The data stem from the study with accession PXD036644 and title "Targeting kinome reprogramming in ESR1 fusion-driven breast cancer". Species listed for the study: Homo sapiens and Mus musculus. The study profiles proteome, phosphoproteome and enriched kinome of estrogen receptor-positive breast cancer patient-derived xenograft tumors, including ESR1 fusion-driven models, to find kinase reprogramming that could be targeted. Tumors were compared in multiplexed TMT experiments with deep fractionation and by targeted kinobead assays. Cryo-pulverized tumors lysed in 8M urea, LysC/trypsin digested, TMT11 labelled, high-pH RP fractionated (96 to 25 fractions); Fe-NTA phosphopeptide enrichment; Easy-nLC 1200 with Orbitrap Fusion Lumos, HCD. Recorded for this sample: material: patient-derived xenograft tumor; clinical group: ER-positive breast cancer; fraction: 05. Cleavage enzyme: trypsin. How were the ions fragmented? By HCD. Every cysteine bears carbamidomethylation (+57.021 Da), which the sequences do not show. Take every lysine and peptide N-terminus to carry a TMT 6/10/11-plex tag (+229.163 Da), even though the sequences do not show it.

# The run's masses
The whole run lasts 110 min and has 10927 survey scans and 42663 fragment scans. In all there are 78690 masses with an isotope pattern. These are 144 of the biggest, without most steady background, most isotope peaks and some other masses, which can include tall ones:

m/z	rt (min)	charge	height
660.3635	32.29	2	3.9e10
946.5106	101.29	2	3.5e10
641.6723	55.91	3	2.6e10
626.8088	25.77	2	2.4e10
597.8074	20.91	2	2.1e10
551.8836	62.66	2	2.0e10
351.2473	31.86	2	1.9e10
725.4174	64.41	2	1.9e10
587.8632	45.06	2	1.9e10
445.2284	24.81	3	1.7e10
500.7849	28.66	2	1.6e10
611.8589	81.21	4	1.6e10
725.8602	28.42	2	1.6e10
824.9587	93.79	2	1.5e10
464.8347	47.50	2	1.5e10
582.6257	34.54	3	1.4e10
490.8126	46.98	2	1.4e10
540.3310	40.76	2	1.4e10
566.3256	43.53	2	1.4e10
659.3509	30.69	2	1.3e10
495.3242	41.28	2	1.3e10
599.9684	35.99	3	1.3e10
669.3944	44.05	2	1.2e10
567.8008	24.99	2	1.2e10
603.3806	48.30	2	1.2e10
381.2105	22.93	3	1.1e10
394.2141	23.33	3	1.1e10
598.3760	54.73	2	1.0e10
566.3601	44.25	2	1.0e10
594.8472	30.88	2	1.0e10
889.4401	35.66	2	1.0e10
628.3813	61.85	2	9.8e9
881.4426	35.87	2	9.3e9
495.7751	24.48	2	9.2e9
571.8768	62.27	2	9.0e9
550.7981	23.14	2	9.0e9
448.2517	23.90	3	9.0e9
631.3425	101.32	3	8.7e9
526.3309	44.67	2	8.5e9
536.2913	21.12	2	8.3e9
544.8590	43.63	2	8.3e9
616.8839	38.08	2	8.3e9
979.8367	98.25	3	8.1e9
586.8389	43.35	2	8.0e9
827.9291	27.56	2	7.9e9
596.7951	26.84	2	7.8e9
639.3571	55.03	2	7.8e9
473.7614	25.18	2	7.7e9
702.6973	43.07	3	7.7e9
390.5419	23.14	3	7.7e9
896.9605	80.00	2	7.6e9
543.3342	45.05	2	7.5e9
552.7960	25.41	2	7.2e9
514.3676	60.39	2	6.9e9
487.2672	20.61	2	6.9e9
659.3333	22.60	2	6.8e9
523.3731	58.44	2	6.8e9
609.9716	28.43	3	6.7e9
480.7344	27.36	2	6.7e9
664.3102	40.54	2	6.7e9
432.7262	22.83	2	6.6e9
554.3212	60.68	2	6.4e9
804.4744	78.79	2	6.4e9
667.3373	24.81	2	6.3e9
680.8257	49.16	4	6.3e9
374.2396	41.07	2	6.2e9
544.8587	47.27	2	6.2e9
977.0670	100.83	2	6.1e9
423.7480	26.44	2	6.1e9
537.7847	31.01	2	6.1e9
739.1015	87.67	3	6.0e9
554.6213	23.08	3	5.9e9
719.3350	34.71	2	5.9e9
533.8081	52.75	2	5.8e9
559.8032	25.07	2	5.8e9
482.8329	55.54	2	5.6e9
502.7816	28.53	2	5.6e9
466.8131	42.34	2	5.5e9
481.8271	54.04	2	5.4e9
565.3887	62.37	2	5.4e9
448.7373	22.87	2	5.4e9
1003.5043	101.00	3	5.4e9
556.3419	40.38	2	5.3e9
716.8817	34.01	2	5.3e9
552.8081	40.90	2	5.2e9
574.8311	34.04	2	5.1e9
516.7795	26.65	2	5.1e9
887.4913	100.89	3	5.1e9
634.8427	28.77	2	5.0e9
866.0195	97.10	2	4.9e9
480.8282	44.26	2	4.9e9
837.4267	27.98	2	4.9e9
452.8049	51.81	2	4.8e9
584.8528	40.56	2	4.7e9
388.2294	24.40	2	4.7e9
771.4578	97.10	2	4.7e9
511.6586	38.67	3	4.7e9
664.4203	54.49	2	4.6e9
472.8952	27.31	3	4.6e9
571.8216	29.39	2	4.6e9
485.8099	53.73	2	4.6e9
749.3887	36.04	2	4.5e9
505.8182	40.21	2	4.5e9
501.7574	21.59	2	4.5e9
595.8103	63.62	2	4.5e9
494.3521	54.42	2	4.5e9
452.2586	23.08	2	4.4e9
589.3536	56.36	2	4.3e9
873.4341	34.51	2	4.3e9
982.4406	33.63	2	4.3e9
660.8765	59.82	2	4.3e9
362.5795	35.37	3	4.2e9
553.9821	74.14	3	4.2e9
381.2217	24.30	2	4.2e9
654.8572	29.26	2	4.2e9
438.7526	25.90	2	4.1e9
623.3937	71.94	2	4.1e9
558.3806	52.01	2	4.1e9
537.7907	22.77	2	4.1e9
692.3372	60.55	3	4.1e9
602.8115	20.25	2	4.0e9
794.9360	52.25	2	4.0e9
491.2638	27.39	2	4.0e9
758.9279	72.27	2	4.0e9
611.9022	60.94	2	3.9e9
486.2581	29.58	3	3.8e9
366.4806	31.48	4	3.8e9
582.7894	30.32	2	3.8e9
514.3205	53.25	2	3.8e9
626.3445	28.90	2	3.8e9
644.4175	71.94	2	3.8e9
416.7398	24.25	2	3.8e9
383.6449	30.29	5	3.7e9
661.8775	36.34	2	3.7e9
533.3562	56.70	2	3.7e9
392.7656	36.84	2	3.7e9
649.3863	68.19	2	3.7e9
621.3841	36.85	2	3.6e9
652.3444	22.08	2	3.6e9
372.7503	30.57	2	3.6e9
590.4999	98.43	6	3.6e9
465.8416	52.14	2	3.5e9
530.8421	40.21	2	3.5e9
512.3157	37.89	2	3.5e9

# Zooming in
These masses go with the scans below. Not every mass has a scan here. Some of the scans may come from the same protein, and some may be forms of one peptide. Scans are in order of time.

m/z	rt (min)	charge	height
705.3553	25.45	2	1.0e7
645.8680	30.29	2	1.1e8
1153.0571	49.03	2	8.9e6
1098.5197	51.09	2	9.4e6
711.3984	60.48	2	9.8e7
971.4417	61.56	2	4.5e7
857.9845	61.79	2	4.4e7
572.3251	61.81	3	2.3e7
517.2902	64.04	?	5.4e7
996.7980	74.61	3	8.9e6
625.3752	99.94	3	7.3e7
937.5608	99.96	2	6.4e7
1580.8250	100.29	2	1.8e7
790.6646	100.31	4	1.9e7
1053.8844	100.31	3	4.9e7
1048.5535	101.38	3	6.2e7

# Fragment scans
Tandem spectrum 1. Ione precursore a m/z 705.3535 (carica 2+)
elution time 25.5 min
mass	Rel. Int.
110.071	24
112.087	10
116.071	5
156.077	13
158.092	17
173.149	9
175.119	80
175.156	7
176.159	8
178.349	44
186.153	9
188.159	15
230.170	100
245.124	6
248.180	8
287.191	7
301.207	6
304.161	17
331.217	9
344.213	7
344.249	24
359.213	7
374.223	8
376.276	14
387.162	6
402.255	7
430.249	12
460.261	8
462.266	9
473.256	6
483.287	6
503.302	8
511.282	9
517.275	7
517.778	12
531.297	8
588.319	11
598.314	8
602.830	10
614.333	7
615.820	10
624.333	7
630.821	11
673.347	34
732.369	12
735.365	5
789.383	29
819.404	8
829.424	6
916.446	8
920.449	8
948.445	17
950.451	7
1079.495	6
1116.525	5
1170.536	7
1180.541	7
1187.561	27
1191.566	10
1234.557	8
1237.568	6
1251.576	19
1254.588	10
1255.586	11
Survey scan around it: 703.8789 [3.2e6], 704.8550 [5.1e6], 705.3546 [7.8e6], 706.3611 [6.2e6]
Plausible peptides:
1) TEQSGSELSSR: 0.99
Explained peaks: tag ion (230.170) | y1 (175.119) | y1-17 (158.092) | b7 (948.445) | b5 (732.369) | b3 (588.319) | immonium R-17 (112.087) | b1 (331.217) | y4 (462.266) | a7 (920.449) | b2 (460.261) | b6 (819.404) | y9 (950.451) | y10 (1079.495) | y2-17 (245.124) | y7 (735.365)

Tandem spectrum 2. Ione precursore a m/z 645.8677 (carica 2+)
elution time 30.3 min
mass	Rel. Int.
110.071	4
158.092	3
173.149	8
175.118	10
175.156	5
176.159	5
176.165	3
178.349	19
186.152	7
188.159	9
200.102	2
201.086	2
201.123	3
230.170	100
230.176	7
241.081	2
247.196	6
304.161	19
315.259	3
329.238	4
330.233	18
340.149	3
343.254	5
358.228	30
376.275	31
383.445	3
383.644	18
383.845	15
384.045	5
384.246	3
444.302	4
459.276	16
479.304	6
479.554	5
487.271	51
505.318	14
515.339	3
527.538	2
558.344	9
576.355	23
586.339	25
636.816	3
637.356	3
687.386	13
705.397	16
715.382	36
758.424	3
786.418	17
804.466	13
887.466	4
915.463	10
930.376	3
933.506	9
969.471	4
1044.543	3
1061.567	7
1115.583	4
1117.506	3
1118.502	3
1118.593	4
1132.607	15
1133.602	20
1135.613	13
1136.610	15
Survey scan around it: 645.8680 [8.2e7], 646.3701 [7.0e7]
Plausible peptides:
1) QEVEAEK: 0.99
Explained peaks: tag ion (230.170) | b2 (487.271) | b4 (715.382) | y1 (376.275) | b1 (358.228) | b3 (586.339) | y3 (576.355) | a1 (330.233) | b5 (786.418) | a2 (459.276) | y4 (705.397) | y2 (505.318) | y5 (804.466) | y4-18 (687.386) | b6 (915.463) | y6 (933.506) | a3 (558.344) | a6 (887.466) | a5 (758.424) | precursor-17^2 (637.356) | int(EA) (201.086)

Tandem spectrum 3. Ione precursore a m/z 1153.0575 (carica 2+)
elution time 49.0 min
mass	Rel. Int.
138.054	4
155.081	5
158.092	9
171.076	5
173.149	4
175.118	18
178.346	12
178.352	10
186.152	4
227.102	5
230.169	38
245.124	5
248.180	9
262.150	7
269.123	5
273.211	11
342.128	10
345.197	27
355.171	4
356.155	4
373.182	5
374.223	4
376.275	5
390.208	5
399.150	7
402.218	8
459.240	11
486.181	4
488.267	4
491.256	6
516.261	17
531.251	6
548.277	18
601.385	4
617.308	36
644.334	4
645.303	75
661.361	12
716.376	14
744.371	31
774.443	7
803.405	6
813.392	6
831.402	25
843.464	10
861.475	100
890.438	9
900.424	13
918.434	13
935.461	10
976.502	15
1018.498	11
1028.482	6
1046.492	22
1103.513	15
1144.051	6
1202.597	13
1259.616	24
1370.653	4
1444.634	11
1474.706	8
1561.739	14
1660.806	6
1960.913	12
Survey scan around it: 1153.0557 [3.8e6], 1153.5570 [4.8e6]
Plausible peptides:
1) DGGGEVSSQGPEDSLLGTQSR: 0.99
Explained peaks: y8 (861.475) | b5 (645.303) | tag ion (230.169) | a5 (617.308) | b6 (744.371) | b1 (345.197) | b7 (831.402) | y12 (1259.616) | b9 (1046.492) | y1 (175.118) | y5 (548.277) | b4 (516.261) | b10 (1103.513) | y9 (976.502) | a6 (716.376) | y15 (1561.739) | y11 (1202.597) | b8-18 (900.424) | b8 (918.434) | y20 (1960.913) | y6 (661.361) | b3 (459.240) | b13 (1444.634) | a9 (1018.498) | int(PED) (342.128) | y8-18 (843.464) | a8 (890.438) | y1-17 (158.092) | b2 (402.218) | y14 (1474.706) | y2 (262.150) | int(GPED) (399.150) | y7 (774.443) | y16 (1660.806) | b7-18 (813.392) | precursor-18^2 (1144.051) | b9-18 (1028.482) | y4 (491.256) | a7 (803.405) | y5-17 (531.251) | y3-17 (373.182) | int(GP) (155.081) | y2-17 (245.124) | y3 (390.208) | int(PE) (227.102) | y13-17 (1370.653) | a2 (374.223) | y6-17 (644.334) | a4 (488.267)

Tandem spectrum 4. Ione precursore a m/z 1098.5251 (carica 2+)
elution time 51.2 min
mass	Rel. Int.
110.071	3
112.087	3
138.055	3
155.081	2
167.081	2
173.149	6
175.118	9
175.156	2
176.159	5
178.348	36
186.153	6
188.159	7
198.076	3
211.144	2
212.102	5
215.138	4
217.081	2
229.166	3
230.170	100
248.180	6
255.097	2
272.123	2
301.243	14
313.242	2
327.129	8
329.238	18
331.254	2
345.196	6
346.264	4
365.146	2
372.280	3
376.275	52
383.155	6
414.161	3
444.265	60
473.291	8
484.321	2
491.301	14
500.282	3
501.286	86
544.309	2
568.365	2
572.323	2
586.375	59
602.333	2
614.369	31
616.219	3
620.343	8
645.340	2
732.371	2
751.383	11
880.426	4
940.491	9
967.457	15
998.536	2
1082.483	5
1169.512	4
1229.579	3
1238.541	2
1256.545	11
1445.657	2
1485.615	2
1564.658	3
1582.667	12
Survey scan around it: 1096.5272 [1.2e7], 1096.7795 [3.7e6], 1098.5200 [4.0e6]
Plausible peptides:
1) VDGIPNDSSDSEMEDK: 0.99
Explained peaks: tag ion (230.170) | b3 (501.286) | b2 (444.265) | a4 (586.375) | y1 (376.275) | b4 (614.369) | b1 (329.238) | y6 (967.457) | y2 (491.301) | a1 (301.243) | y12 (1582.667) | y4 (751.383) | y9 (1256.545) | b7 (940.491) | a3 (473.291) | int(PND) (327.129) | y3 (620.343) | y7 (1082.483) | int(PN) (212.102) | y5 (880.426) | y8 (1169.512) | int(PNDSSD) (616.219) | b10 (1229.579) | y12-18 (1564.658) | int(PNDS) (414.161) | y11 (1485.615) | y3-18 (602.333) | int(IP) (211.144) | b12 (1445.657) | y9-18 (1238.541) | int(SE) (217.081)

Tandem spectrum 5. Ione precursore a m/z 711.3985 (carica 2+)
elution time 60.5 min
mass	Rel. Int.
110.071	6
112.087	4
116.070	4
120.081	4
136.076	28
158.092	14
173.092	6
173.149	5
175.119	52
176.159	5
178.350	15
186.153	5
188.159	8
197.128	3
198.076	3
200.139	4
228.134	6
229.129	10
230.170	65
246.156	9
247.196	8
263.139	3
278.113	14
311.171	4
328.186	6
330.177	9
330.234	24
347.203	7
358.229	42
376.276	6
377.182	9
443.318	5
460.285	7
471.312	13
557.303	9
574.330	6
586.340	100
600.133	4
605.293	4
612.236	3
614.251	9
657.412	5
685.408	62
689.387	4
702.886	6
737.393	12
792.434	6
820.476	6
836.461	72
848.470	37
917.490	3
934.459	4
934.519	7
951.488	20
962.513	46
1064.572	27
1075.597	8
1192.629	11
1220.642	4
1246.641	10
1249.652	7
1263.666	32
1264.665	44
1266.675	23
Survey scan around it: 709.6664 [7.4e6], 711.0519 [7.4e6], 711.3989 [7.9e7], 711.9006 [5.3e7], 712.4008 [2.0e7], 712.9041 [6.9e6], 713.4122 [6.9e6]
Plausible peptides:
1) QLDVYNLTAR: 0.99
Explained peaks: b3 (586.340) | y7 (836.461) | tag ion (230.170) | b4 (685.408) | y1 (175.119) | b6 (962.513) | b1 (358.229) | b5 (848.470) | immonium Y (136.076) | y9 (1064.572) | a1 (330.234) | y8 (951.488) | y1-17 (158.092) | int(YN) (278.113) | b2 (471.312) | y6 (737.393) | y2-17 (229.129) | y2 (246.156) | y5-17 (557.303) | int(VYN) (377.182) | y3-17 (330.177) | b7 (1075.597) | y3 (347.203) | y4 (460.285) | a6 (934.519) | y5 (574.330) | int(NL) (228.134) | a5 (820.476) | int(LDV) (328.186) | int(TA) (173.092) | precursor-17^2 (702.886) | a4 (657.412) | a2 (443.318) | int(NL-28) (200.139) | immonium R-17 (112.087) | y8-17 (934.459) | int(VY) (263.139)

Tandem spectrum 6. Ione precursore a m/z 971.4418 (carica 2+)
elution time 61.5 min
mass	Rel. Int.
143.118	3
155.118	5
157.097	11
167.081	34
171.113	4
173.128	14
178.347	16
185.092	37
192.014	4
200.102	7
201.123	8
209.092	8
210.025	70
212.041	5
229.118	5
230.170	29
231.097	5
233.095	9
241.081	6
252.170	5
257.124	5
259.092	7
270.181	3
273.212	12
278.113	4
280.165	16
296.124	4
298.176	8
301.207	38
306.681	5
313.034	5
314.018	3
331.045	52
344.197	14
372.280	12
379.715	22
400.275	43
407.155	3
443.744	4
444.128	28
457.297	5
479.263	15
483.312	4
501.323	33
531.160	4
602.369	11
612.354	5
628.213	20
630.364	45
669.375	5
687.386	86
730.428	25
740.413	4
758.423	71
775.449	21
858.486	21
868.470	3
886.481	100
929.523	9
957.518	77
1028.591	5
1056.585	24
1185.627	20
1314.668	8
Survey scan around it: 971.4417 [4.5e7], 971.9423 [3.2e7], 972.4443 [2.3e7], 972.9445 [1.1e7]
Plausible peptides: no reliable match

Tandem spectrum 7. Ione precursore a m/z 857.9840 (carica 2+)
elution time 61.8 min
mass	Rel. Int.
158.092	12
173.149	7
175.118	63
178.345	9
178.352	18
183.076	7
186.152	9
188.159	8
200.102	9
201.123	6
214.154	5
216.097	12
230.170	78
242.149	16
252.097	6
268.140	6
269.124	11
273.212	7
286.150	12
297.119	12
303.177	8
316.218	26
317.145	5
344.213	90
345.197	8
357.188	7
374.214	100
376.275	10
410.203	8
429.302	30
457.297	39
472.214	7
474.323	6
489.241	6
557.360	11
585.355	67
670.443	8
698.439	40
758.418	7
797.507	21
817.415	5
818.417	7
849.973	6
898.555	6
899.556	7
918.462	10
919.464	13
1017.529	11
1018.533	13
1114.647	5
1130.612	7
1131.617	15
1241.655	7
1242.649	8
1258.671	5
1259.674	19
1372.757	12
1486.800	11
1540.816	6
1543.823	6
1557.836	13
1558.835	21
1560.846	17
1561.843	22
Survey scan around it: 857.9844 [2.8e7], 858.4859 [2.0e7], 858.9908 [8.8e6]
Plausible peptides:
1) NIQLVTSQIDAQR: 0.99
Explained peaks: y3 (374.214) | b1 (344.213) | tag ion (230.170) | b3 (585.355) | y1 (175.118) | b4 (698.439) | b2 (457.297) | a2 (429.302) | a1 (316.218) | b5 (797.507) | int(IQ) (242.149) | y9+i (1018.533) | y2-17 (286.150) | int(SQ) (216.097) | y1-17 (158.092) | a3 (557.360) | y9 (1017.529) | y8 (918.462) | int(AQ) (200.102) | a4 (670.443) | y11-17+i (1242.649) | y2 (303.177) | y10 (1130.612) | y11-17 (1241.655) | y4-17 (472.214) | y3-17 (357.188) | y4 (489.241) | int(VT) (201.123) | b6 (898.555) | y11 (1258.671) | y7 (817.415) | int(TSQ) (317.145) | int(IQ-28) (214.154)

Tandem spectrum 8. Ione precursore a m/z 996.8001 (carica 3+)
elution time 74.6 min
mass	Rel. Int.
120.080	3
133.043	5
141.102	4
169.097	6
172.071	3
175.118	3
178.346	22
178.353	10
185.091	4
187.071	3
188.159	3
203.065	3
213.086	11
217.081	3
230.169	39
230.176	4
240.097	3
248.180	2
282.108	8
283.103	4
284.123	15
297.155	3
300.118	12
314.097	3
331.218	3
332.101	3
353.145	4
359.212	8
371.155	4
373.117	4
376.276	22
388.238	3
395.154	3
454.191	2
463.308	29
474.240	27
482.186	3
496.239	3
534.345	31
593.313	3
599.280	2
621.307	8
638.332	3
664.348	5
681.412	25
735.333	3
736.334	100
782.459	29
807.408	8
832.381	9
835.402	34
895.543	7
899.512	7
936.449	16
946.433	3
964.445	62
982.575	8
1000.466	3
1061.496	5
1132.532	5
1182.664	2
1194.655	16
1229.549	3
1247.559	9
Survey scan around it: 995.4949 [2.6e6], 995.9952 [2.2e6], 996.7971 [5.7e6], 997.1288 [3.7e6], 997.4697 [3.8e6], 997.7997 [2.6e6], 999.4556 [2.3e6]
Plausible peptides:
1) EDFDVEPADSEGNCPDSLTFASK: 0.99
Explained peaks: b4 (736.334) | b6 (964.445) | tag ion (230.169) | b5 (835.402) | y3 (534.345) | y2 (463.308) | y5 (782.459) | b2 (474.240) | y4 (681.412) | y1 (376.276) | a6 (936.449) | y9 (1194.655) | int(PAD) (284.123) | int(PDS) (300.118) | int(PD) (213.086) | b9 (1247.559) | y7 (982.575) | a5 (807.408) | b1 (359.212) | int(PDS-18) (282.108) | b3 (621.307) | y6 (895.543) | int(PA) (169.097) | b8 (1132.532) | immonium C(cam) (133.043) | b7 (1061.496) | int(CPD) (373.117) | int(PA-28) (141.102) | int(PD-28) (185.091) | int(PADS) (371.155) | int(SE) (217.081) | a1 (331.218) | int(GN) (172.071) | immonium F (120.080) | int(GNC) (332.101) | int(AD) (187.071) | a3 (593.313) | int(DS) (203.065) | b6-18 (946.433) | b9-18 (1229.549)

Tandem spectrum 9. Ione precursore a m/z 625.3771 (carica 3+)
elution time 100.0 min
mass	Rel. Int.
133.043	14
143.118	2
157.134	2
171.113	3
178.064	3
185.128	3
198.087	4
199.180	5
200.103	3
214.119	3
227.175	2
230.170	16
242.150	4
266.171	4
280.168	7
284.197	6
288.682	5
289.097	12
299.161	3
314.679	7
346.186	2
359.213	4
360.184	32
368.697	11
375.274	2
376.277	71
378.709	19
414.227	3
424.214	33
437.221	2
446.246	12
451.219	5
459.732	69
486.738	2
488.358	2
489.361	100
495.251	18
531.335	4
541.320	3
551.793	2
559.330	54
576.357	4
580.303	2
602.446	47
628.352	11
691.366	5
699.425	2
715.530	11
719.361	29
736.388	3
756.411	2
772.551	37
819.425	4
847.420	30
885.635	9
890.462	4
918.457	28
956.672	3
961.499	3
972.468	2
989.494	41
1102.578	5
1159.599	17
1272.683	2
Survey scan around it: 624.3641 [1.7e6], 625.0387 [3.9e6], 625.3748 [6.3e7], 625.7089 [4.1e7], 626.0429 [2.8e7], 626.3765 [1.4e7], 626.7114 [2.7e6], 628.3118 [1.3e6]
Plausible peptides:
1) ESLCQAALGLILK: 0.99
Explained peaks: y2 (489.361) | y1 (376.277) | b3 (559.330) | y3 (602.446) | b7 (989.494) | y5 (772.551) | b5 (847.420) | b4 (719.361) | b6 (918.457) | b9 (1159.599) | tag ion (230.170) | immonium C(cam) (133.043) | b2 (446.246) | int(CQ) (289.097) | y4 (715.530) | y6 (885.635) | int(LGL) (284.197) | int(LI-28) (199.180) | b8 (1102.578) | a4 (691.366) | a5 (819.425) | a3 (531.335) | a6 (890.462) | b1 (359.213) | int(ALG) (242.150) | a7 (961.499) | y7 (956.672) | b3-18 (541.320) | int(QA) (200.103) | int(LG) (171.113) | int(AL) (185.128) | int(LG-28) (143.118) | b10 (1272.683) | int(LI) (227.175) | int(AL-28) (157.134) | b7-17 (972.468)

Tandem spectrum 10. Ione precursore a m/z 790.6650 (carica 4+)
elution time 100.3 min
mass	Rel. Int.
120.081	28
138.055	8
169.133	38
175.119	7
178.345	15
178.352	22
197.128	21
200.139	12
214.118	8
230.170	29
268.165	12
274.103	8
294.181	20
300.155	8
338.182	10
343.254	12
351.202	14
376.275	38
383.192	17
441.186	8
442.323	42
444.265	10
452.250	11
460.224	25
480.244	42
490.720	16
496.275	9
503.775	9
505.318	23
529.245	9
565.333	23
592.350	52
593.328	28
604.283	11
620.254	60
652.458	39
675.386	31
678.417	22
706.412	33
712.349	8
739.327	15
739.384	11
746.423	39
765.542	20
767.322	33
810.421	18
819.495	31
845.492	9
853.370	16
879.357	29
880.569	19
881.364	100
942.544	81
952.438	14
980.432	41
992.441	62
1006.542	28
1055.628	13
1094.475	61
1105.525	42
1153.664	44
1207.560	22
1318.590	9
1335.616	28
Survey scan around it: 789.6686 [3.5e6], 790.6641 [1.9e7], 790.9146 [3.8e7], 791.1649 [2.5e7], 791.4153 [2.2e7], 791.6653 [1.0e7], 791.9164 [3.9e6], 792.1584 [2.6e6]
Plausible peptides:
1) DDCFNVNIQPPVGELLLPVAM[+15.9949]SEK: 0.99
Explained peaks: b5 (881.364) | y7-64 (942.544) | b7 (1094.475) | b3 (620.254) | y3 (592.350) | int(PPVGE) (480.244) | b6 (980.432) | y5-64 (746.423) | y1 (376.275) | b4 (767.322) | y4-64 (675.386) | tag ion (230.170) | immonium F (120.081) | y7 (1006.542) | int(PPVGEL) (593.328) | b9 (1335.616) | b2 (460.224) | y2 (505.318) | b8 (1207.560) | int(PPV) (294.181) | y5 (810.421) | int(PVGE) (383.192) | a5 (853.370) | a4 (739.327) | int(PPVG) (351.202) | a6 (952.438) | y8-64 (1055.628) | int(PVA) (268.165) | y4 (739.384) | b9-17 (1318.590) | int(PVGEL) (496.275) | y7^2 (503.775) | y6-64 (845.492) | int(GEL) (300.155)

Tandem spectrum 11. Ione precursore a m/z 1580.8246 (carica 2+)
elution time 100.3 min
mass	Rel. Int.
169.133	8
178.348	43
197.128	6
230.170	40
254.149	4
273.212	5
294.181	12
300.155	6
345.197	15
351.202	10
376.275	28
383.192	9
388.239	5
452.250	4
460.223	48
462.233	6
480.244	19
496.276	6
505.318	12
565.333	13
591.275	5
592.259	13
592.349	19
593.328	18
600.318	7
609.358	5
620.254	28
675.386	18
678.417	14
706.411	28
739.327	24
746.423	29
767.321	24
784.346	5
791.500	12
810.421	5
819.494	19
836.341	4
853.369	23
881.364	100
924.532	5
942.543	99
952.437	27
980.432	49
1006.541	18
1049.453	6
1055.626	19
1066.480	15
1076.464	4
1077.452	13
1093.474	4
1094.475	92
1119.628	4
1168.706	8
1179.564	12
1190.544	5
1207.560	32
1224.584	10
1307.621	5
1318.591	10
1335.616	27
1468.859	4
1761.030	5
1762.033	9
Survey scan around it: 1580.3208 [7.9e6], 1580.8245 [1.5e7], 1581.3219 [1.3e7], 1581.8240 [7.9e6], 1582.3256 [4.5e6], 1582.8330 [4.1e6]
Plausible peptides:
1) DDCFNVNIQPPVGELLLPVAM[+15.9949]SEK with an M+1 precursor: 0.98
Explained peaks: b5 (881.364) | y7-64 (942.543) | b7 (1094.475) | b6 (980.432) | b2 (460.223) | tag ion (230.170) | b8 (1207.560) | y5-64 (746.423) | y1 (376.275) | b3 (620.254) | b9 (1335.616) | a6 (952.437) | a4 (739.327) | b4 (767.321) | a5 (853.369) | y3 (592.349) | int(PPVGE) (480.244) | y8-64 (1055.626) | int(PPVGEL) (593.328) | y4-64 (675.386) | y7 (1006.541) | b1 (345.197) | a7 (1066.480) | b7-17 (1077.452) | a3 (592.259) | int(PPV) (294.181) | y2 (505.318) | a8 (1179.564) | b9-17 (1318.591) | int(PPVG) (351.202) | int(PVGE) (383.192) | y15-64+i (1762.033) | y9-64 (1168.706) | int(PV-28) (169.133) | int(PVGEL) (496.276) | int(GEL) (300.155) | int(PV) (197.128) | y15-64 (1761.030) | int(PVGELL) (609.358) | y5 (810.421) | a9 (1307.621) | b8-17 (1190.544) | b7-18 (1076.464) | y8 (1119.628) | int(PVG) (254.149)

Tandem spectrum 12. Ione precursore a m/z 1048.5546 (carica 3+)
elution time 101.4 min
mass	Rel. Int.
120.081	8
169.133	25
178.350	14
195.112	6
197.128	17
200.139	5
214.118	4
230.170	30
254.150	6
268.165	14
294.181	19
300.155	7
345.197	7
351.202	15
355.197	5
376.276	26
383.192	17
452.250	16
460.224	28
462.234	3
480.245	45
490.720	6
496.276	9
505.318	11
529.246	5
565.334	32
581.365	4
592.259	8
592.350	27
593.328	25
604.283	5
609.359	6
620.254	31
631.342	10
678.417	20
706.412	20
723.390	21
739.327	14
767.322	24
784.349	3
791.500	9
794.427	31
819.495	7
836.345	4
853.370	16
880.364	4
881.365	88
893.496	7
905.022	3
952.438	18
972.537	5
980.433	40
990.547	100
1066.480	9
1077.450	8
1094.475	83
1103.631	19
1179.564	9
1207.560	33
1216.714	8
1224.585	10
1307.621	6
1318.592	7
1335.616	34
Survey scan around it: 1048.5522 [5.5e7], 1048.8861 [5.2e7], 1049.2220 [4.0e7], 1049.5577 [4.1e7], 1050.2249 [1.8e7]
Compared with scan 10, this peptide measures about 15.99 Da lighter. Recurring here: that scan's b5, b6, b7, b8, b9, y1, y2 and y3. Moved by the same mass: that scan's y4 to 723.390, y5 to 794.427, y7 to 990.547.
Plausible peptides:
1) DDCFNVNIQPPVGELLLPVAMSEK: 0.99
Explained peaks: y7 (990.547) | b5 (881.365) | b7 (1094.475) | int(PPVGE) (480.245) | b6 (980.433) | b9 (1335.616) | b8 (1207.560) | y5 (794.427) | b3 (620.254) | tag ion (230.170) | b2 (460.224) | y3 (592.350) | y1 (376.276) | int(PPVGEL) (593.328) | int(PV-28) (169.133) | b4 (767.322) | y4 (723.390) | int(PPV) (294.181) | y8 (1103.631) | a6 (952.438) | int(PV) (197.128) | int(PVGE) (383.192) | a5 (853.370) | int(PPVG) (351.202) | int(PVA) (268.165) | a4 (739.327) | y2 (505.318) | a8 (1179.564) | a7 (1066.480) | int(PVGEL) (496.276) | y9 (1216.714) | a3 (592.259) | immonium F (120.081) | b7-17 (1077.450) | y6 (893.496) | int(GEL) (300.155) | b9-17 (1318.592) | b1 (345.197) | int(PVG) (254.150) | int(PP) (195.112) | a9 (1307.621) | int(PVGELL) (609.359) | y7-18 (972.537) | int(NV) (214.118) | y15^2 (905.022)

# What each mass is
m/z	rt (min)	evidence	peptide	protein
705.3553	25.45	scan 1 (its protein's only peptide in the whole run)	TEQSGSELSSR	Hip1r (rests on one peptide)
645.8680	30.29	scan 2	QEVEAEK	PLEKHA6
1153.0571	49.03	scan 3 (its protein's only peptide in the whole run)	DGGGEVSSQGPEDSLLGTQSR	GMIP (rests on one peptide)
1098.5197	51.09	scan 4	VDGIPNDSSDSEMEDK	YTHDC2
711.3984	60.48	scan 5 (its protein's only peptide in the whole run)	QLDVYNLTAR	KIF3A (rests on one peptide)
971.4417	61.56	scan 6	unknown	-
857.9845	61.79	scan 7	NIQLVTSQIDAQR	ALYREF
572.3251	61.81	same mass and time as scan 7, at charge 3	NIQLVTSQIDAQR	ALYREF
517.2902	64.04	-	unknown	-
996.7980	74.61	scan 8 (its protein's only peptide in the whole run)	EDFDVEPADSEGNCPDSLTFASK	C1s1 (rests on one peptide)
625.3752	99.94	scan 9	ESLCQAALGLILK	MCCC1
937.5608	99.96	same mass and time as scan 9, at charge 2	ESLCQAALGLILK	MCCC1
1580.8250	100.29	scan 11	DDCFNVNIQPPVGELLLPVAM[+15.9949]SEK with an M+1 precursor	AP3B1
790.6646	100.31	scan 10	DDCFNVNIQPPVGELLLPVAM[+15.9949]SEK	AP3B1
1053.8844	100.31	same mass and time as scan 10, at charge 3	DDCFNVNIQPPVGELLLPVAM[+15.9949]SEK	AP3B1
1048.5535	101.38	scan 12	DDCFNVNIQPPVGELLLPVAMSEK	AP3B1